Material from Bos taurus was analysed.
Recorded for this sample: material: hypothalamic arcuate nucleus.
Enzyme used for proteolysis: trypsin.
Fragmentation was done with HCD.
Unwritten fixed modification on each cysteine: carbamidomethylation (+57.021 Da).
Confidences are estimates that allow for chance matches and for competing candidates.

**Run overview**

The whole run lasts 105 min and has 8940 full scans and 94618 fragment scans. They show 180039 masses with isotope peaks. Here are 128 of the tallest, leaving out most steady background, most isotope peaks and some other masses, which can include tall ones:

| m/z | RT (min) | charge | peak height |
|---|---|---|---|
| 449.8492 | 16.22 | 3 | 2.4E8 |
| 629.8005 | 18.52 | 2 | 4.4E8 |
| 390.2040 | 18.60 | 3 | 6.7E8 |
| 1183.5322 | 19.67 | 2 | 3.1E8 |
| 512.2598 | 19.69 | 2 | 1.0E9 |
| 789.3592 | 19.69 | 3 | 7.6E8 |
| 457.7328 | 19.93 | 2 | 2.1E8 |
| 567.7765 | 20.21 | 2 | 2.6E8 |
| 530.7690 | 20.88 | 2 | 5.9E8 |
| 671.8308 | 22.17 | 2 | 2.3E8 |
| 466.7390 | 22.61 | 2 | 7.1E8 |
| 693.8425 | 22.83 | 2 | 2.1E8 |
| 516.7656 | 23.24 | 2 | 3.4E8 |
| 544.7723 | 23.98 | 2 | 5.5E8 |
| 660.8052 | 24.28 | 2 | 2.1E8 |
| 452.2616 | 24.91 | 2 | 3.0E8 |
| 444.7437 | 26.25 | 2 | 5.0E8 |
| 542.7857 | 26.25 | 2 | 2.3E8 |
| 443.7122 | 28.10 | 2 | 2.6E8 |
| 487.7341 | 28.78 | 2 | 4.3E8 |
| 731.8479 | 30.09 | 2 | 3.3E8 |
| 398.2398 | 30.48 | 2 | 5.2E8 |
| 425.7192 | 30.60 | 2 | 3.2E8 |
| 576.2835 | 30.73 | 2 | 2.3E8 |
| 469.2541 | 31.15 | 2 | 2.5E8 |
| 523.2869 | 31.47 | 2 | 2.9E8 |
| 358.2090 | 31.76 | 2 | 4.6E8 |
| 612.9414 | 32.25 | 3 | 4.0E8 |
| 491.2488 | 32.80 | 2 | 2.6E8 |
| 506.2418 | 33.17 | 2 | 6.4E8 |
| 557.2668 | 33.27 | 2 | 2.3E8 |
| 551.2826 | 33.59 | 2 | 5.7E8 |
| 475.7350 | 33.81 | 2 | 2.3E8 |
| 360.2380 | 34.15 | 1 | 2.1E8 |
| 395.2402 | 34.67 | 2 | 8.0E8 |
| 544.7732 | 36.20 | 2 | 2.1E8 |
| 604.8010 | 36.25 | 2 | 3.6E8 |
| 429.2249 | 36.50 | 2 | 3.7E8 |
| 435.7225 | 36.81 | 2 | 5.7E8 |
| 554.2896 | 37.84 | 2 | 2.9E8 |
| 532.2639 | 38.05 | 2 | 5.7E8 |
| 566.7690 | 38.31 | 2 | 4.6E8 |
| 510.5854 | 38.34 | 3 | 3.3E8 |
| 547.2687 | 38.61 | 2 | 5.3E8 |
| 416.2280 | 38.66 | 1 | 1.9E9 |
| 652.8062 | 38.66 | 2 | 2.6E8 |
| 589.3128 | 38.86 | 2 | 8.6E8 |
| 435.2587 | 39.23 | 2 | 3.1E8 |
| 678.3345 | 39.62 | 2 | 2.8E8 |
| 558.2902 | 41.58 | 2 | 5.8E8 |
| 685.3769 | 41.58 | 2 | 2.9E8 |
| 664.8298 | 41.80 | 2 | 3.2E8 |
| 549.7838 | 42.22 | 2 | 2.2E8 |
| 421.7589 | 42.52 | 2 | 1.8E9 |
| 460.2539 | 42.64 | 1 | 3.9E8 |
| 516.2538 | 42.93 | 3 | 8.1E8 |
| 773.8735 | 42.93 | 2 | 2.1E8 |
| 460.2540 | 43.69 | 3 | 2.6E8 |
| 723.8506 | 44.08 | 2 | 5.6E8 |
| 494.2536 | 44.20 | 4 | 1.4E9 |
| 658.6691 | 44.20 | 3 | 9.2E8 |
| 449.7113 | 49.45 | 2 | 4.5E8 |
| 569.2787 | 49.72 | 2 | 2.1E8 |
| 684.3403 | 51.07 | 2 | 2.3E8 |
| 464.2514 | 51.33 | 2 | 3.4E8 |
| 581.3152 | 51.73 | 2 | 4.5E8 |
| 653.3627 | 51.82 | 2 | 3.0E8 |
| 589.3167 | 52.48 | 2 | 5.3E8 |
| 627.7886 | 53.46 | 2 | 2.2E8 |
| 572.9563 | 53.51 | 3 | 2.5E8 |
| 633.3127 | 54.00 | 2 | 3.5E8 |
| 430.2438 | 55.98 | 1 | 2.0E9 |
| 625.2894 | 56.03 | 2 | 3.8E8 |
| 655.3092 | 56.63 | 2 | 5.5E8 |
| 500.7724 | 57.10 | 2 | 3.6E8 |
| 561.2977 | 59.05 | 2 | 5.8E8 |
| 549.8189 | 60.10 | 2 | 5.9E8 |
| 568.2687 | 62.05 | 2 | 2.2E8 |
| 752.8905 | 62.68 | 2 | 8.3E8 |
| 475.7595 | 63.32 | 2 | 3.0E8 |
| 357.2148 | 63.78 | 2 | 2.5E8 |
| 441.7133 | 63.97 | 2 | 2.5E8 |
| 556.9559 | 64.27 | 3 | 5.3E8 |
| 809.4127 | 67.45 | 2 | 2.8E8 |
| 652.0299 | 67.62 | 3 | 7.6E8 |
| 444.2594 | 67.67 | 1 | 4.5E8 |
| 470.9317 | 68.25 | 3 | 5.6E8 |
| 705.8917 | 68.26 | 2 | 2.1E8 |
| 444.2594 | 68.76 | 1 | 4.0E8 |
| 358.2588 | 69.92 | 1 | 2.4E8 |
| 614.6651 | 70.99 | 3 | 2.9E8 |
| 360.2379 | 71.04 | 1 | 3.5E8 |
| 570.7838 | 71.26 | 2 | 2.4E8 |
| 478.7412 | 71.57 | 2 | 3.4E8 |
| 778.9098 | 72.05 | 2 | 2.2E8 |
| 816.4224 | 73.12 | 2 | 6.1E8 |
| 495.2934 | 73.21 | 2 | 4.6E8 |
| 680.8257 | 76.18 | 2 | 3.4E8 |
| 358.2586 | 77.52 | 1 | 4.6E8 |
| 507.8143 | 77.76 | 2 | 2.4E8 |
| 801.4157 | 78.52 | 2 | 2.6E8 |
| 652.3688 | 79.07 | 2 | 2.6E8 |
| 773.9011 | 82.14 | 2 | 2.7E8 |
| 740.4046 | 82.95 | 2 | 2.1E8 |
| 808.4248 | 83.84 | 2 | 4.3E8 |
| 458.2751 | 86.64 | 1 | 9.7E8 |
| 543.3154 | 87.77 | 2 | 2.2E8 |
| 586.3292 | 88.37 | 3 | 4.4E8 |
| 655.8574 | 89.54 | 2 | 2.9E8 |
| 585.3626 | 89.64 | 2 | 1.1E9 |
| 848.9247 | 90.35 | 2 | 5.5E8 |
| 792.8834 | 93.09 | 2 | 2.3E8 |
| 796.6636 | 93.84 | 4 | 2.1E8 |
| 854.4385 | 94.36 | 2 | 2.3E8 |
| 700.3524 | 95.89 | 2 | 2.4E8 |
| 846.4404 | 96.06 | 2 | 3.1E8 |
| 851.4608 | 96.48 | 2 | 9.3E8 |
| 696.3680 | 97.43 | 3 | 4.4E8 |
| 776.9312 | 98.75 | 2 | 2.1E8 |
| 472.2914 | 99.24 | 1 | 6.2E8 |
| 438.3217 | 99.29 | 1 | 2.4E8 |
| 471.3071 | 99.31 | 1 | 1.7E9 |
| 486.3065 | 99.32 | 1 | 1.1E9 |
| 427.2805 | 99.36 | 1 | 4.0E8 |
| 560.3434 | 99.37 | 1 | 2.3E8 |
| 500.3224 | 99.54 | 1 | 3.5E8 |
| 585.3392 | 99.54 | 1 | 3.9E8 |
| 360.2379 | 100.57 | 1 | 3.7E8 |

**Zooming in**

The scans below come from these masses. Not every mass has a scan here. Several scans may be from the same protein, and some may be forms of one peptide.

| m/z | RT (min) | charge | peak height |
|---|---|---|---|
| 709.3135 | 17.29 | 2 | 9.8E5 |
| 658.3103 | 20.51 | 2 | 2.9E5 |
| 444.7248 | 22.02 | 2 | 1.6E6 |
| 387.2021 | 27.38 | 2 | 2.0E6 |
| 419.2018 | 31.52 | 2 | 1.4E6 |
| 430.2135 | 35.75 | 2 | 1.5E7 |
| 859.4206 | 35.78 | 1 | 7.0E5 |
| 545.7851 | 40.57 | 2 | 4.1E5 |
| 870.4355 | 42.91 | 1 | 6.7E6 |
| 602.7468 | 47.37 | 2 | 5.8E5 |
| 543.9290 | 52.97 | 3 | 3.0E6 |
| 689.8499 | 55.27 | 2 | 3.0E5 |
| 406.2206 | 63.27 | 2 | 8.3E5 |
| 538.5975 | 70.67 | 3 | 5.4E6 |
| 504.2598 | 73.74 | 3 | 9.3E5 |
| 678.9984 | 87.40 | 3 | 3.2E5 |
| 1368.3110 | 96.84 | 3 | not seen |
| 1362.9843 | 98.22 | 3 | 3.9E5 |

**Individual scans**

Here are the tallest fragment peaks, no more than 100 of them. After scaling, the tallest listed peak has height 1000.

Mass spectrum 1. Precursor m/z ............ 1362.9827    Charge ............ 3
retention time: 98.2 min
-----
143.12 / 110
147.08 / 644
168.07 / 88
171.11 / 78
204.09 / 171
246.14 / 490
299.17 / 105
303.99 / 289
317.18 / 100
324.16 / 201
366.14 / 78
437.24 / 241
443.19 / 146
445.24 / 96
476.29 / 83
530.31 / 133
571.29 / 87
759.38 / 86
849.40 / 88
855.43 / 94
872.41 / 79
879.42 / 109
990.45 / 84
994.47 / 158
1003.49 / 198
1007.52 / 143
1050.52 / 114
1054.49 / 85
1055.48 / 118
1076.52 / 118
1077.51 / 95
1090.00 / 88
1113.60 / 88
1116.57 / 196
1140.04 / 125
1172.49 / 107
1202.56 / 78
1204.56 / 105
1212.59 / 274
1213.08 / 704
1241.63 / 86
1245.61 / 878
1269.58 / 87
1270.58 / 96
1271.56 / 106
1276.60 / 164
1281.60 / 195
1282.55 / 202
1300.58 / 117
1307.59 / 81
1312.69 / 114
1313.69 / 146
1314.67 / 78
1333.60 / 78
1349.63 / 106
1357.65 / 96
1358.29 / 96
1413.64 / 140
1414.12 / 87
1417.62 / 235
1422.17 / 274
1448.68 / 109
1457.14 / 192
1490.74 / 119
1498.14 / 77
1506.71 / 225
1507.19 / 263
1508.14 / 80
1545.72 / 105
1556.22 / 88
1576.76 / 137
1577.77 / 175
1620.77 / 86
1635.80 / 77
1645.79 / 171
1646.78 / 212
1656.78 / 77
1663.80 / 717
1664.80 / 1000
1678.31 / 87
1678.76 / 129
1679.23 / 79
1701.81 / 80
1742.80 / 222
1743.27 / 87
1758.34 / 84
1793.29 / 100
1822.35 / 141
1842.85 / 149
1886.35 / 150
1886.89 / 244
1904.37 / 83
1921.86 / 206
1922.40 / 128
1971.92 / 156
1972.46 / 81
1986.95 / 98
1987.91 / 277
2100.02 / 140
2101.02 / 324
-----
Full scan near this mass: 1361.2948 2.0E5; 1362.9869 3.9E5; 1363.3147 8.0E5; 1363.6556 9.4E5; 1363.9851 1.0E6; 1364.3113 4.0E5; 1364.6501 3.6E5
Fragment matches: y1 +Q at 147.08 | y2 +V at 246.14 | y3 +A at 317.18 | y4 +Q at 445.24 | y10 at 990.45 | y14 at 1417.62 | y15 +K at 1545.72 | y19 at 1987.91 | y19++ at 994.47 | y20 +L at 2101.02 | y23++ +PPE at 1212.59 | y30++ at 1620.77 | b9 at 1003.49 | b10 +I at 1116.57 | b11 +E at 1245.61 | b14 +PFS at 1576.76 | b15 +S at 1663.80 | b18 +PPE at 1986.95 | b19 +L at 2100.02 | b19++ at 1050.52 | b29++ at 1577.77 | b31++ +SS at 1664.80 | y3-H2O at 299.17 | y17-H2O++ at 879.42 | b15-H2O at 1645.79 | b15-NH3 at 1646.78 | b16-NH3++ at 872.41 | a15 at 1635.80 | AV-CO internal at 143.12 | AV internal at 171.11 | PPE internal at 324.16 | PPEL internal at 437.24 | ANEQ internal at 443.19 | PDVMK internal at 571.29 | y23++ isotope at 1213.08
Best candidate: ADEAFEALRIEPFSSPPELPDVMKPQDSGSSANEQAVQ
Estimated confidence: highly likely, 90%

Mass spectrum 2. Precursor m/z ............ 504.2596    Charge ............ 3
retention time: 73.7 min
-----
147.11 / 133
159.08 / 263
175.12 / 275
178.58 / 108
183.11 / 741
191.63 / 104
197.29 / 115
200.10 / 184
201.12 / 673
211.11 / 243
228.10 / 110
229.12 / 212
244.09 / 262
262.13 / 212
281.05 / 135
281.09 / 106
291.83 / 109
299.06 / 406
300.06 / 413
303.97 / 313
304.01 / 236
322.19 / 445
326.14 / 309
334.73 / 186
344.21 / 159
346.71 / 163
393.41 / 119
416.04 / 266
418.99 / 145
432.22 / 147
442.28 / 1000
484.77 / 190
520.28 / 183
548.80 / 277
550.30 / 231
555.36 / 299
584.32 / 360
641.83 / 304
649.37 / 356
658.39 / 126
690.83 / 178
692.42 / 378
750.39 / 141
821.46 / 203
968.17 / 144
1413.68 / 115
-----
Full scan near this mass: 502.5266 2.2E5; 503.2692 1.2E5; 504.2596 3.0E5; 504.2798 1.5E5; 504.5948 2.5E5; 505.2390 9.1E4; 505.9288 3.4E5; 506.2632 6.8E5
Fragment matches: y1 +R at 175.12 | y4 +PGL at 442.28 | y5 +L at 555.36 | y6 +H at 692.42 | y6++ at 346.71 | y7 +E at 821.46 | y8++ +F at 484.77 | y9++ +A at 520.28 | y10++ +G at 548.80 | y11++ +A at 584.32 | y12++ +D at 641.83 | b2 +EV at 229.12 | b2-H2O at 211.11 | b3-H2O at 326.14 | a2 at 201.12 | AGA internal at 200.10 | DAG internal at 244.09
Best candidate: EVDAGAFEHLPGLR
Estimated confidence: almost certain, 99%

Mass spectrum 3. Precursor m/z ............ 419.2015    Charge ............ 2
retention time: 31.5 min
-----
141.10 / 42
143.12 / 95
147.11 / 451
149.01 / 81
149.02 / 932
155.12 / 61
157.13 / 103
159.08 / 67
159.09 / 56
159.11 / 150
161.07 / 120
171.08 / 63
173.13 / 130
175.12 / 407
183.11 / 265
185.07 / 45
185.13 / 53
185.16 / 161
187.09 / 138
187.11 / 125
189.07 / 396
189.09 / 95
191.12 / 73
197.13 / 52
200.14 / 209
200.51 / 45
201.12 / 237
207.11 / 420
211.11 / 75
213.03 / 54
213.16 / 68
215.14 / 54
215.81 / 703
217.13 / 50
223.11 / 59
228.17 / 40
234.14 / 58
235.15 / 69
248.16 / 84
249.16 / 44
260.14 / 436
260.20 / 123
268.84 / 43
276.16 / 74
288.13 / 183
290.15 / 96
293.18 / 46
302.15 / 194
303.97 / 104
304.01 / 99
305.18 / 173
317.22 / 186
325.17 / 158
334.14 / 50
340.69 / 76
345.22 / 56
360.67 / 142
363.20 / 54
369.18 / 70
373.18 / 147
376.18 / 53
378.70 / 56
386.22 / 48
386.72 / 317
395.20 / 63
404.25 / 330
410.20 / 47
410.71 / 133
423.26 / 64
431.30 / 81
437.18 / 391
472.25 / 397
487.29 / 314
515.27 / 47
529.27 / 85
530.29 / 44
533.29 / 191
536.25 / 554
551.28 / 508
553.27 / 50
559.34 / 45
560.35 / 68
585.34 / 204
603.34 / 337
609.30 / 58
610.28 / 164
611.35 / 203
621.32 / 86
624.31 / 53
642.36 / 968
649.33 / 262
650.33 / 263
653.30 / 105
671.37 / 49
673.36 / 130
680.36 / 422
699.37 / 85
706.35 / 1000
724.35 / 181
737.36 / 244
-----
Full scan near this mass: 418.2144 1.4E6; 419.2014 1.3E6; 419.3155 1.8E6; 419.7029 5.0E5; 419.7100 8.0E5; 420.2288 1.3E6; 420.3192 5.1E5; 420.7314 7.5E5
Fragment matches: y1 +R at 175.12 | y2 +D at 290.15 | y3 +M(+15.99) at 437.18 | y4 +V at 536.25 | y5 +L at 649.33 | y5++ at 325.17 | y6 +G at 706.35 | b2 +MG at 189.07 | b3 +L at 302.15 | y3-CH4SO at 373.18 | y4-CH4SO at 472.25 | y5-CH4SO at 585.34 | y6-CH4SO at 642.36 | a2 at 161.07 | precursor-H2O++ at 410.20
Best candidate: MGLVM(+15.99)DR
Estimated confidence: almost certain, 99%

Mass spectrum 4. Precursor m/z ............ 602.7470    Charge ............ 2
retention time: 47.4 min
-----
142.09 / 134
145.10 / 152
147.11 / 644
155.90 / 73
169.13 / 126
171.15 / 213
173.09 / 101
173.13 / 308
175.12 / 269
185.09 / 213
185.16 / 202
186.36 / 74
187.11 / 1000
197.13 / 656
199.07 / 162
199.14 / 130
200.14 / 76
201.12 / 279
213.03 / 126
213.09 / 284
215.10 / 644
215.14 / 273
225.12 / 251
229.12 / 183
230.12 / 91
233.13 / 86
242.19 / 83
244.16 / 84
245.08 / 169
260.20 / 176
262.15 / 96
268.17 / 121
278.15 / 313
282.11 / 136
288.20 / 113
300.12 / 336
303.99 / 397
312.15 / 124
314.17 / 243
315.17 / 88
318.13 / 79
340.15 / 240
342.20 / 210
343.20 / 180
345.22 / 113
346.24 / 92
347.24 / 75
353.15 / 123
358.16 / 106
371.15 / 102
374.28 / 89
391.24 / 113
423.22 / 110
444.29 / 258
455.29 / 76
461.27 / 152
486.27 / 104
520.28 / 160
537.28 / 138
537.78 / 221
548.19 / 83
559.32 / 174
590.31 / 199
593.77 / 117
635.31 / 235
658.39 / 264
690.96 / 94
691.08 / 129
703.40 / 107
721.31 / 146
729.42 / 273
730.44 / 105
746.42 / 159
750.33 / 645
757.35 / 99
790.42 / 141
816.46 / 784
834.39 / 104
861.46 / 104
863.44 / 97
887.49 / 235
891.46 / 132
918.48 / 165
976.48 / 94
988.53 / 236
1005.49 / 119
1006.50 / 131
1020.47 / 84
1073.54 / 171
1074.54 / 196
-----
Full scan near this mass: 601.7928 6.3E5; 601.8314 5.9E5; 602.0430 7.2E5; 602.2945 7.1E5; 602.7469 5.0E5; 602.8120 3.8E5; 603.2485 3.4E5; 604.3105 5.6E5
Fragment matches: no assignments
Best candidate: not identified
A peptide near this m/z would explain some peaks: DTTASAVDVGLR, 2+, precursor 602.81. Ions: y1 at 175.12 | y2 at 288.20 | y4 at 444.29 | y5 at 559.32 | y6 at 658.39 | y8 at 816.46 | y9 at 887.49

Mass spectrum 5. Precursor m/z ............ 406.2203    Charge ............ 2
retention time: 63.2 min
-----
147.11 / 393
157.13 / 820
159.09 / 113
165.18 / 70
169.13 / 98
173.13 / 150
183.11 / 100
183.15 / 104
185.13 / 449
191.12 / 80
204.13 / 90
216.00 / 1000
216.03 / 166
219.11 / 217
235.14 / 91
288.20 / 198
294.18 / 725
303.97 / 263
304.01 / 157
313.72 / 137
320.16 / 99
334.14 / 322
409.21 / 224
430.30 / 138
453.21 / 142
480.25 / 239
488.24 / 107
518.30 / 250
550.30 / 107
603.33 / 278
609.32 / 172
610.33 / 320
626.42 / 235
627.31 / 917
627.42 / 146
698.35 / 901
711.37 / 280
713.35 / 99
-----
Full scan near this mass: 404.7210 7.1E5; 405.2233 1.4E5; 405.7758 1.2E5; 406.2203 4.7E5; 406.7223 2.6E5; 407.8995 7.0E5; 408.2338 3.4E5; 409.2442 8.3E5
Fragment matches: y1 +K at 147.11 | y2 +F at 294.18 | y3 +D at 409.21 | y4 +A at 480.25 | y5 +F at 627.31 | y6 +A at 698.35 | b2 +IA at 185.13 | a2 at 157.13 | AF-CO internal at 191.12 | AF internal at 219.11 | FAD internal at 334.14
Best candidate: IAFADFK
Estimated confidence: almost certain, 99%

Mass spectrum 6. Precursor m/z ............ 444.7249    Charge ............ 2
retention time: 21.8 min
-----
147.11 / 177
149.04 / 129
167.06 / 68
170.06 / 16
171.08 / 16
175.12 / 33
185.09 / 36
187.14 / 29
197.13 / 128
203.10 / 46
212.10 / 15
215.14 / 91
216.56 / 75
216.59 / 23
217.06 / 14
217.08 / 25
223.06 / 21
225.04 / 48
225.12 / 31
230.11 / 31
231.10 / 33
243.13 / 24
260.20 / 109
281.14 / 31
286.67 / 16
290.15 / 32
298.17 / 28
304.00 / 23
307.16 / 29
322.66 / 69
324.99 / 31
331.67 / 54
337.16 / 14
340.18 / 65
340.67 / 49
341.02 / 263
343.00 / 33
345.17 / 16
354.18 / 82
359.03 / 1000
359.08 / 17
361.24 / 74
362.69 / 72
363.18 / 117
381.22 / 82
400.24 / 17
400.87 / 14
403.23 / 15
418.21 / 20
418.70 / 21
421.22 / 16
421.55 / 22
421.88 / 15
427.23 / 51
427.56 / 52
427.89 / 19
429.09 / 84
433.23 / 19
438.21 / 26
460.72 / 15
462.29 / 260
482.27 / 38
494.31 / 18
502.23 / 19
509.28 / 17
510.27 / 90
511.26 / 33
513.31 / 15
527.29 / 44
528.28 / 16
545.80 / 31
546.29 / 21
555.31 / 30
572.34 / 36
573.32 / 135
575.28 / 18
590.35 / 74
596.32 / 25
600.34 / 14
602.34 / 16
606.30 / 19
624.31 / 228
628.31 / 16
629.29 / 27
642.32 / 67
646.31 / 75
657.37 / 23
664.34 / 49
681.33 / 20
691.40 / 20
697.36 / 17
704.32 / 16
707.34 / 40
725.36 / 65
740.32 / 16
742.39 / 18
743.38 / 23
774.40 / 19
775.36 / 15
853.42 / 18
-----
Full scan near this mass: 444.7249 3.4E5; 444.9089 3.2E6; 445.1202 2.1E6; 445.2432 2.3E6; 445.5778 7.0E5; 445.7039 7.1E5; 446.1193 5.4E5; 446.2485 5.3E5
Fragment matches: y1 +R at 175.12 | y2 +D at 290.15 | y3 +L at 403.23 | y5 +QD at 646.31 | y6 +E at 775.36 | b2 +LE at 243.13 | y5-H2O at 628.31 | y5-NH3 at 629.29 | b2-H2O at 225.12 | a2 at 215.14
Best candidate: LEQDLDR
Estimated confidence: highly likely, 90%

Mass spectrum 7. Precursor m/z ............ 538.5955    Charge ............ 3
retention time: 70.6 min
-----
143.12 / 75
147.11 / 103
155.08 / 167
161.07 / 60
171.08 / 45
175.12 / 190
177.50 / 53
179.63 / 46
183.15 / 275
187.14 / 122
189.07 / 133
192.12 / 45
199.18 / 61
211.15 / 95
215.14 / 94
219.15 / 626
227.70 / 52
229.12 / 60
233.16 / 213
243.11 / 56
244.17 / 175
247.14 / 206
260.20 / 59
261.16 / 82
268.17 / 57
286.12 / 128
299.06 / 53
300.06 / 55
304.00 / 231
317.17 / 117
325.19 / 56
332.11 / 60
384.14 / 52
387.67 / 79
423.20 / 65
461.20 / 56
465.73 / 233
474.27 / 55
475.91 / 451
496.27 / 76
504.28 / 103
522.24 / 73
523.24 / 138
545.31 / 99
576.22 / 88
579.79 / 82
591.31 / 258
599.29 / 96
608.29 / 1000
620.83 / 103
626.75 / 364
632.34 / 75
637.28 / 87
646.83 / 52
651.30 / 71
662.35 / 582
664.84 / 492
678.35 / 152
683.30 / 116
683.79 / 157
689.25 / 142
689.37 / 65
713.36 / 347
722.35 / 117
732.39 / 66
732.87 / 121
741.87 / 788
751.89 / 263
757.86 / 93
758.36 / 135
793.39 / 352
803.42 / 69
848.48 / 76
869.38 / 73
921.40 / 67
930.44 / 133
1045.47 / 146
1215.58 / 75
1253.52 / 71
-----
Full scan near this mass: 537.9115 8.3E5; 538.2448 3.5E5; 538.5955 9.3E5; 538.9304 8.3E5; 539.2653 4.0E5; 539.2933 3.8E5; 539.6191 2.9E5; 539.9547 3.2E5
Fragment matches: y1 +R at 175.12 | y4 +SIE at 504.28 | y5 +S at 591.31 | y6 +A at 662.35 | y7 +M at 793.39 | y8 +H at 930.44 | y8++ at 465.73 | y9 +D at 1045.47 | y9++ at 523.24 | y10++ +L at 579.79 | y11 +G at 1215.58 | y11++ at 608.29 | y12++ +L at 664.84 | y13++ +P at 713.36 | y13+++ at 475.91 | y14++ +G at 741.87 | b2 +MG at 189.07 | b3 +P at 286.12 | y11-H2O++ at 599.29 | y14-H2O++ at 732.87 | a2 at 161.07 | GP internal at 155.08 | PL-CO internal at 183.15 | PL internal at 211.15 | LD internal at 229.12 | GPL internal at 268.17 | DHM internal at 384.14
Best candidate: MGPLGLDHMASSIER
Estimated confidence: almost certain, 99%

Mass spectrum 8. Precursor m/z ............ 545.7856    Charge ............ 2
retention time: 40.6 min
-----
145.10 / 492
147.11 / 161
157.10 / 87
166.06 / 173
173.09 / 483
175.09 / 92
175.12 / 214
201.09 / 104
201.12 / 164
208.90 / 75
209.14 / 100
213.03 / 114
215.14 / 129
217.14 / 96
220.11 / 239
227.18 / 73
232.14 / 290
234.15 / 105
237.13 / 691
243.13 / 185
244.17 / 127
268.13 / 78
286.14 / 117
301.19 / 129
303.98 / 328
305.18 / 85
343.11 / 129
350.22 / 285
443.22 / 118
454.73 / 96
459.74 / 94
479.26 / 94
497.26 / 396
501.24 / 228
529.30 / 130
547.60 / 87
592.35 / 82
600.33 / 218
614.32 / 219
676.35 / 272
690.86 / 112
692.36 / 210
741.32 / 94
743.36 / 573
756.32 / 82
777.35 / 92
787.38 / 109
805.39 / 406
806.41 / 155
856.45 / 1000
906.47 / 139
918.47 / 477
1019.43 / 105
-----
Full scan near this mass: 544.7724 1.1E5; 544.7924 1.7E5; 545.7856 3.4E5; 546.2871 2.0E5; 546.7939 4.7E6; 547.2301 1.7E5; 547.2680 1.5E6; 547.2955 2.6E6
Fragment matches: y1 +K at 147.11 | y2 +S at 234.15 | y3 +A at 305.18 | y6 +EEI at 676.35 | y7 +E at 805.39 | y8 +L at 918.47 | y8++ at 459.74 | b2 +TA at 173.09 | y5-H2O at 529.30 | y7-H2O at 787.38 | a2 at 145.10
Best candidate: TALEEEIASK
Estimated confidence: almost certain, 99%

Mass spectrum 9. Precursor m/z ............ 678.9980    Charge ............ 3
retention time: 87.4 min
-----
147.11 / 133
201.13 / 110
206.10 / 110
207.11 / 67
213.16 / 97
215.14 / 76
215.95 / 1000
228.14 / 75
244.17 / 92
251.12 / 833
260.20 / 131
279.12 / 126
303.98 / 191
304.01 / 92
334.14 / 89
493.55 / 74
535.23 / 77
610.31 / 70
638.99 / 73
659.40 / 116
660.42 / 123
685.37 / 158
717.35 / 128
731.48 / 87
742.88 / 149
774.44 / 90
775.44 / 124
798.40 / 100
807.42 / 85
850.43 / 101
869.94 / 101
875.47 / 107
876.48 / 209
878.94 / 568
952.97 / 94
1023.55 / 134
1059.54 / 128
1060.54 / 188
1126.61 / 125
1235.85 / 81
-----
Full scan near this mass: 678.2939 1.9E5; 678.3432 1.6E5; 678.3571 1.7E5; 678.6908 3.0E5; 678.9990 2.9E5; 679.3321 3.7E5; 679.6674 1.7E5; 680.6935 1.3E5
Fragment matches: y1 +K at 147.11 | y2 +L at 260.20 | y6 at 660.42 | y7 +A at 731.48 | y10 +EEH at 1126.61 | y13++ +GSV at 685.37 | y14++ +D at 742.88 | y16++ +SQ at 850.43 | y17++ +G at 878.94 | b2 +MF at 279.12 | y15-NH3++ at 798.40 | y17-H2O++ at 869.94 | a2 at 251.12 | LS internal at 201.13
Best candidate: MFGSQDGSVEEHALSSILK
Estimated confidence: almost certain, 99%

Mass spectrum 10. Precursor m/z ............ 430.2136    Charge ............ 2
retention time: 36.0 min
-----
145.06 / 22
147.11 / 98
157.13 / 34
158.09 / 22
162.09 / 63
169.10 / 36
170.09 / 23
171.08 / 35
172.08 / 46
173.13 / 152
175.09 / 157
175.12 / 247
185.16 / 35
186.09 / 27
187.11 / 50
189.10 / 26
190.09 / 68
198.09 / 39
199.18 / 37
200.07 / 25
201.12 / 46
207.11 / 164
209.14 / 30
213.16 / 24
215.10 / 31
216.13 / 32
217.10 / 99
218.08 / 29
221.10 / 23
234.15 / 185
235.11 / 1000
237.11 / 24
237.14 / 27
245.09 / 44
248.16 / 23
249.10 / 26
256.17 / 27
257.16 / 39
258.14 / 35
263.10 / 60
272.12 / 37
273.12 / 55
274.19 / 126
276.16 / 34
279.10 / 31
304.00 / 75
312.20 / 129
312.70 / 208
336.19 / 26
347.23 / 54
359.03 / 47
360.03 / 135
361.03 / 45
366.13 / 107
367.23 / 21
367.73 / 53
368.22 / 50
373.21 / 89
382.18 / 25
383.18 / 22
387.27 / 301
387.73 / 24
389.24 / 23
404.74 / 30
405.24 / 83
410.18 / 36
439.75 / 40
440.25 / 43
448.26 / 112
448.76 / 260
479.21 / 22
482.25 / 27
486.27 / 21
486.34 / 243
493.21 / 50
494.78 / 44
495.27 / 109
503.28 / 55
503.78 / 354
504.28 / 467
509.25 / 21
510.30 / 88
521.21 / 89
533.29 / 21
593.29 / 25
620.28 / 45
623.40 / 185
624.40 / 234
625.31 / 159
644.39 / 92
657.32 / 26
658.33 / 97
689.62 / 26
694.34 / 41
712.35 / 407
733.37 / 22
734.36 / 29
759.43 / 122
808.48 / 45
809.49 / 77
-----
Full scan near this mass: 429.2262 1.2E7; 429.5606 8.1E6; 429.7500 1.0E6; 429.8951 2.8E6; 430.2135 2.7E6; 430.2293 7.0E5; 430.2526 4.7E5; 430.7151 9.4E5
Fragment matches: y1 +K at 147.11 | y2 +S at 234.15 | y3 +I at 347.23 | y4 +Y at 510.30 | y6 +SD at 712.35 | b2 +FS at 235.11 | y2-H2O at 216.13 | y6-H2O at 694.34 | b2-H2O at 217.10 | a2 at 207.11 | SDY internal at 366.13 | SDYI internal at 479.21
Best candidate: FSDYISK
Estimated confidence: almost certain, 99%
Likely co-fragmented peptide: DFQSGQHVIVR, 3+, precursor 429.22. Ions: y1 at 175.12 | b2 at 263.10 | y2 at 274.19 | y3 at 387.27 | y4 at 486.34 | y5 at 623.40 | y7 at 808.48

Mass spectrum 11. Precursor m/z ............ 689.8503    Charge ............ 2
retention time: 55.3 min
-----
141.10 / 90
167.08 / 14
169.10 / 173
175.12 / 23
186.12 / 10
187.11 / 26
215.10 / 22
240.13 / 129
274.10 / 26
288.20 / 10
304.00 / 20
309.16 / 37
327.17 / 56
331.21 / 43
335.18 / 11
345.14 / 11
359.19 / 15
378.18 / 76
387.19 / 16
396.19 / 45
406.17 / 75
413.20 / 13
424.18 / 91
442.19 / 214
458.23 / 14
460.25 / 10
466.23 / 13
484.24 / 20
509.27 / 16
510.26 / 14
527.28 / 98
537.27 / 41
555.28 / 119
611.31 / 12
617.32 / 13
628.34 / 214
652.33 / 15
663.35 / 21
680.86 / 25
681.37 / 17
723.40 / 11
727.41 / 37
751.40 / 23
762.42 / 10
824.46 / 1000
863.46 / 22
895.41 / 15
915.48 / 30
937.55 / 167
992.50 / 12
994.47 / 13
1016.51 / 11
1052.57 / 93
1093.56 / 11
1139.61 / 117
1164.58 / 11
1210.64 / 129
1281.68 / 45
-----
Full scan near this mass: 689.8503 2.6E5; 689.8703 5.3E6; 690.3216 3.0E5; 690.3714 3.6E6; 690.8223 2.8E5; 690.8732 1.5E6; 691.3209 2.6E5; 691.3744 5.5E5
Fragment matches: y3 +MGK at 335.18 | y7 at 663.35 | y8 +V at 762.42 | y9 +T at 863.46 | y10 +E at 992.50 | y11 +T at 1093.56 | y12 +A at 1164.58 | b2 +DV at 215.10 | b4 +AT at 387.19 | y2-H2O at 186.12 | a2 at 187.11 | a4 at 359.19
Best candidate: DVATETVGTGIMGK
Estimated confidence: highly likely, 90%

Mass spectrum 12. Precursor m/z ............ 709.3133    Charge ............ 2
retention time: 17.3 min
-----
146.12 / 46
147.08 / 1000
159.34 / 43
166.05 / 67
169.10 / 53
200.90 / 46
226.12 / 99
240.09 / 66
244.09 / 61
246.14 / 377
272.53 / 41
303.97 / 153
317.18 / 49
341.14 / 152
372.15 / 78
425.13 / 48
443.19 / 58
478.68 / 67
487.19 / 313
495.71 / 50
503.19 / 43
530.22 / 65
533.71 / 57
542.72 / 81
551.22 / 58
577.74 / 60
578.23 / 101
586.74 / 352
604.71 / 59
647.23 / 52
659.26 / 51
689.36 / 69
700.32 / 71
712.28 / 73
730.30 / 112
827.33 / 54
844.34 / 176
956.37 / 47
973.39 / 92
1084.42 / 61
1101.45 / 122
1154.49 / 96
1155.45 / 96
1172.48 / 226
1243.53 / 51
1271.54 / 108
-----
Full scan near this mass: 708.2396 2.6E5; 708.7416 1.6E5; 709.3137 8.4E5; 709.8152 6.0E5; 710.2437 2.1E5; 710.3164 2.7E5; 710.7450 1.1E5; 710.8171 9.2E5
Relative to scan 1, this peptide measures about 2669.31 Da lighter. Recurring here: that scan's y1, y2 and y3.
Fragment matches: y1 +Q at 147.08 | y2 +V at 246.14 | y3 +A at 317.18 | b2 +PQ at 226.12 | b3 +D at 341.14 | b7 at 659.26 | b8 +A at 730.30 | b9 +N at 844.34 | b10 +E at 973.39 | b11 +Q at 1101.45 | b12 +A at 1172.48 | b8-H2O at 712.28 | b10-NH3 at 956.37 | b11-NH3 at 1084.42 | b12-NH3 at 1155.45 | QD internal at 244.09 | NEQ internal at 372.15 | ANEQ internal at 443.19
Best candidate: PQDSGSSANEQAVQ
Estimated confidence: almost certain, 99%

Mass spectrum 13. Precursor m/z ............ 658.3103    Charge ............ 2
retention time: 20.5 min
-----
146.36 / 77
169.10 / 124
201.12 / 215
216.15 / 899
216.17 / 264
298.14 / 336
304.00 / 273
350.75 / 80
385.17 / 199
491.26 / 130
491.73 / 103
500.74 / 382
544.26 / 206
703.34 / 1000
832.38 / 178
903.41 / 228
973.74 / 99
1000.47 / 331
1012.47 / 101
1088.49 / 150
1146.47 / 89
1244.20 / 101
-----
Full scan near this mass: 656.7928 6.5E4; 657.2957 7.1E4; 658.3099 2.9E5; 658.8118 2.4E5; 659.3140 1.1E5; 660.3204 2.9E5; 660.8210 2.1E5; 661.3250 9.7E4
Fragment matches: y4 at 491.26 | y6 +PD at 703.34 | y7 +E at 832.38 | y8 +A at 903.41 | y9 +P at 1000.47 | y9++ at 500.74 | y10++ +S at 544.26 | y9-H2O++ at 491.73 | b3-H2O at 298.14 | a2 at 201.12 | PA internal at 169.10 | SPAE internal at 385.17
Best candidate: EVSPAEPDSQTR
Estimated confidence: almost certain, 99%

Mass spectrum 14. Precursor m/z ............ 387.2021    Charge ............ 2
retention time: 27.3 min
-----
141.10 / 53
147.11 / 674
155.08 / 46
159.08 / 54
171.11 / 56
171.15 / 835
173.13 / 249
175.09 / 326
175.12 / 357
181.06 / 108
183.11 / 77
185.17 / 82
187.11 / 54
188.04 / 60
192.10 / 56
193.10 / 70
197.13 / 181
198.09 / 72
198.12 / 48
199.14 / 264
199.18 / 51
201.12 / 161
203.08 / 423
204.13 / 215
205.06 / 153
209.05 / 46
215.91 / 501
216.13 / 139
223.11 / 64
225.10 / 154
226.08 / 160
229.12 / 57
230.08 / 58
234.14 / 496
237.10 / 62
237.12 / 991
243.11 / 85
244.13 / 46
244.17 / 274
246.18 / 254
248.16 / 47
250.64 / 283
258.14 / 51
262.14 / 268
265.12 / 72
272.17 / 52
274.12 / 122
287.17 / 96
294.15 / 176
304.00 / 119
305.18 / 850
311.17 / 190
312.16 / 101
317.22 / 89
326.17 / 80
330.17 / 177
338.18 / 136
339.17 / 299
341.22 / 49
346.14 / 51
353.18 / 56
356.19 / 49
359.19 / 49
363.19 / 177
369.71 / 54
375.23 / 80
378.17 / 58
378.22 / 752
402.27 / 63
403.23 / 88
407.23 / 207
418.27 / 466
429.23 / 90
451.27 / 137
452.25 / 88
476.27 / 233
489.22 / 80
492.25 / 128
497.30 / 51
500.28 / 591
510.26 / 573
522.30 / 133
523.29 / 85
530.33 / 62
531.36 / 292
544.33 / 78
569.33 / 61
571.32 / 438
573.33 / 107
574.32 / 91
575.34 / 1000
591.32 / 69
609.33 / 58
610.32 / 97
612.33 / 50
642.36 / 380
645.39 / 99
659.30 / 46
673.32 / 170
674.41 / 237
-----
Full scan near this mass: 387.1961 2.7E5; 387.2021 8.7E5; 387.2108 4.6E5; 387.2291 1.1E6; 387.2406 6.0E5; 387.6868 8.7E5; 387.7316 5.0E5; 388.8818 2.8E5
Fragment matches: y1 +R at 175.12 | y3 +ID at 403.23 | y4 +P at 500.28 | y4++ at 250.64 | y5 +A at 571.32 | y6 +A at 642.36 | b2 +MA at 203.08 | b3 +A at 274.12 | a2 at 175.09
Best candidate: MAAPIDR
Estimated confidence: almost certain, 99%

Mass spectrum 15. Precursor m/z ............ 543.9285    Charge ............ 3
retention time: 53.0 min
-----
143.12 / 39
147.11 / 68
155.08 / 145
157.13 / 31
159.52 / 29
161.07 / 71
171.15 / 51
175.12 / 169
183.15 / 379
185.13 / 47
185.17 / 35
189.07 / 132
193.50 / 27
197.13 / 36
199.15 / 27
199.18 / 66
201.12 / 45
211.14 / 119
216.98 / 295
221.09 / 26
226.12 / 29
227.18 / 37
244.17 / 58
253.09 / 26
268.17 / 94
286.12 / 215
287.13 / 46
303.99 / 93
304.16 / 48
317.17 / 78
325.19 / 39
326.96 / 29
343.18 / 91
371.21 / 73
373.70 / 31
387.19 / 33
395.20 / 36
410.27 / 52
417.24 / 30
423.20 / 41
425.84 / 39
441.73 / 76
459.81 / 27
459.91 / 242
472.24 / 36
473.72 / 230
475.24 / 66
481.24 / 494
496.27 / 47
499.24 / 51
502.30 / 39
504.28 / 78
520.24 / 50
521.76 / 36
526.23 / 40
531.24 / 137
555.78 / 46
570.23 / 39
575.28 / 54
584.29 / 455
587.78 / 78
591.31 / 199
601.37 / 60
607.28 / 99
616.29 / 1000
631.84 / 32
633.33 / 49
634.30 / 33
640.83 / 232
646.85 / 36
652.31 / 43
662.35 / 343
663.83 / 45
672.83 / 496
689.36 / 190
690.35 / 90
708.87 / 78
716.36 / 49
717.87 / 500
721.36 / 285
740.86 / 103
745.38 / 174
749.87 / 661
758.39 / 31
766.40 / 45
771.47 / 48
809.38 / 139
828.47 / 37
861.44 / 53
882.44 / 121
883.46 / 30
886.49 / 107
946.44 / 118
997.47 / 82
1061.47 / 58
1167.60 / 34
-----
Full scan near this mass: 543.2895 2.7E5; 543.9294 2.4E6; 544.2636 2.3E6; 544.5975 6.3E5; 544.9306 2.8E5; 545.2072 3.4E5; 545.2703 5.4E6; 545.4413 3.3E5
Against scan 7, the neutral mass is about 16.00 Da heavier. Shared peaks include scan 7's b2, b3, y1, y4, y5 and y6. Shifted by that mass, divided by the ion's charge: scan 7's y7 to 809.38, y8 to 946.44, y8++ to 473.72, y9 to 1061.47, y9++ to 531.24.
Fragment matches: y1 +R at 175.12 | y2 +E at 304.16 | y3 +I at 417.24 | y4 +S at 504.28 | y5 +S at 591.31 | y6 +A at 662.35 | y7 +M(+15.99) at 809.38 | y8 +H at 946.44 | y8++ at 473.72 | y9 +D at 1061.47 | y9++ at 531.24 | y10++ +L at 587.78 | y11++ +G at 616.29 | y12++ +L at 672.83 | y13++ +P at 721.36 | y13+++ at 481.24 | y14++ +G at 749.87 | b2 +MG at 189.07 | b3 +P at 286.12 | b10++ at 520.24 | y7-CH4SO at 745.38 | y8-CH4SO at 882.44 | y8-CH4SO++ at 441.73 | y9-CH4SO at 997.47 | y9-CH4SO++ at 499.24 | y10-CH4SO++ at 555.78 | y11-CH4SO++ at 584.29 | y12-CH4SO++ at 640.83 | y12-H2O++ at 663.83 | y13-CH4SO++ at 689.36 | y14-CH4SO++ at 717.87 | y14-H2O++ at 740.86 | a2 at 161.07 | GP internal at 155.08 | PL-CO internal at 183.15 | PL internal at 211.14 | DH internal at 253.09 | GPL internal at 268.17 | GPLG internal at 325.19 | GLDH internal at 423.20 | PLGLD internal at 496.27 | PLGLDH internal at 633.33
Best candidate: MGPLGLDHM(+15.99)ASSIER
Estimated confidence: almost certain, 99%
Likely co-fragmented peptide: VTDAVVLVDR, 2+, precursor 543.81. Ions: b2 at 201.12 | b4 at 387.19 | y4 at 502.30 | y5 at 601.37 | y7 at 771.47 | y8 at 886.49

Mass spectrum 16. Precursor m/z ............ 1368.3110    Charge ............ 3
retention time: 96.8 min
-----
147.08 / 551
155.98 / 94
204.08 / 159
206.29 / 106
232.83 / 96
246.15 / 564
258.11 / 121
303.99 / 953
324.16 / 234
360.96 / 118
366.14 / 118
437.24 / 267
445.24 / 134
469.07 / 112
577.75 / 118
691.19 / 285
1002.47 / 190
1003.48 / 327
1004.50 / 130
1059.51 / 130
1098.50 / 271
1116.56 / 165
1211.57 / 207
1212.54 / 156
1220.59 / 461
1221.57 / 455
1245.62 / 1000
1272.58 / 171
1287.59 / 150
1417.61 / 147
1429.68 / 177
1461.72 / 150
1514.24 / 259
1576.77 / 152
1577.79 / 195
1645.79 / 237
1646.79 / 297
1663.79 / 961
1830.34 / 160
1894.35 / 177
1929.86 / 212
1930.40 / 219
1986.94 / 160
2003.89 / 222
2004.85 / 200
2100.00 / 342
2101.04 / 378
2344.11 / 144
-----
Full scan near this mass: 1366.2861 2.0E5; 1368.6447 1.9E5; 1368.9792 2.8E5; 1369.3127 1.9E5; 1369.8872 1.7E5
Relative to scan 1, the neutral mass is about 15.98 Da heavier. Recurring here: that scan's b14, b15, b18, b19, y1, y2, y4 and y14. Shifted by that mass, divided by the ion's charge: scan 1's y19 to 2003.89, y19++ to 1002.47.
Fragment matches: y1 +Q at 147.08 | y2 +V at 246.15 | y4 +QA at 445.24 | y14 at 1417.61 | y19 at 2003.89 | y19++ at 1002.47 | y27++ at 1429.68 | b9 at 1003.48 | b10 +I at 1116.56 | b11 +E at 1245.62 | b14 +PFS at 1576.77 | b15 +S at 1663.79 | b18 +PPE at 1986.94 | b19 +L at 2100.00 | y23-H2O++ at 1211.57 | b15-H2O at 1645.79 | b15-NH3 at 1646.79 | EQ internal at 258.11 | PPE internal at 324.16 | PPEL internal at 437.24
Best candidate: ADEAFEALRIEPFSSPPELPDVM(+15.99)KPQDSGSSANEQAVQ
Estimated confidence: highly likely, 90%

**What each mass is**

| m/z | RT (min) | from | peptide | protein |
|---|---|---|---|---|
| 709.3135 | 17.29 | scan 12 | PQDSGSSANEQAVQ | TCEB2 |
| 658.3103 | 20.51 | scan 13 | EVSPAEPDSQTR | STBD1 |
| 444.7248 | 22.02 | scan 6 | LEQDLDR | LPCAT1 |
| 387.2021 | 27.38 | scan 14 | MAAPIDR | HNRNPM |
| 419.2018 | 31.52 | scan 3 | MGLVM(+15.99)DR | HNRNPM |
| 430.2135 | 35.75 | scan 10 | FSDYISK | ARL6IP5 |
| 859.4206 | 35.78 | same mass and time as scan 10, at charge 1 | FSDYISK | ARL6IP5 |
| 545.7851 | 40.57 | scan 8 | TALEEEIASK | IQGAP2 |
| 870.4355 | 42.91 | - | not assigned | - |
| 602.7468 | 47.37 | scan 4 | not assigned | - |
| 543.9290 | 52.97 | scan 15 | MGPLGLDHM(+15.99)ASSIER | HNRNPM |
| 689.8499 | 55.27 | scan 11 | DVATETVGTGIMGK | OCRL |
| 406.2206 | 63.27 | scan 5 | IAFADFK | LPCAT1 |
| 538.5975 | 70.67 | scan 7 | MGPLGLDHMASSIER | HNRNPM |
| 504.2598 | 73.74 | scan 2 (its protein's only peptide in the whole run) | EVDAGAFEHLPGLR | TPBG (rests on one peptide) |
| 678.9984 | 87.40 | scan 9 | MFGSQDGSVEEHALSSILK | LPCAT1 |
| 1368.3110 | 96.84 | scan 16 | ADEAFEALRIEPFSSPPELPDVM(+15.99)KPQDSGSSANEQAVQ | TCEB2 |
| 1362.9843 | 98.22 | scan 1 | ADEAFEALRIEPFSSPPELPDVMKPQDSGSSANEQAVQ | TCEB2 |

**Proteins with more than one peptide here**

- Scans 1, 12 and 16: 2 peptides of Elongin-B (TCEB2, Q3SZ32). These scans cover residues 81-118 of its 118 residues.
- Scans 3, 7, 14 and 15: 3 peptides of Heterogeneous nuclear ribonucleoprotein M (HNRNPM, A0A3Q1MJD5). These scans cover residues 437-443, 457-471 and 497-503 of its 730 residues.
- Scans 5, 6 and 9: 3 peptides of Lysophosphatidylcholine acyltransferase 1 (LPCAT1, F1MTK4). These scans cover residues 348-354, 428-446 and 471-477 of its 534 residues.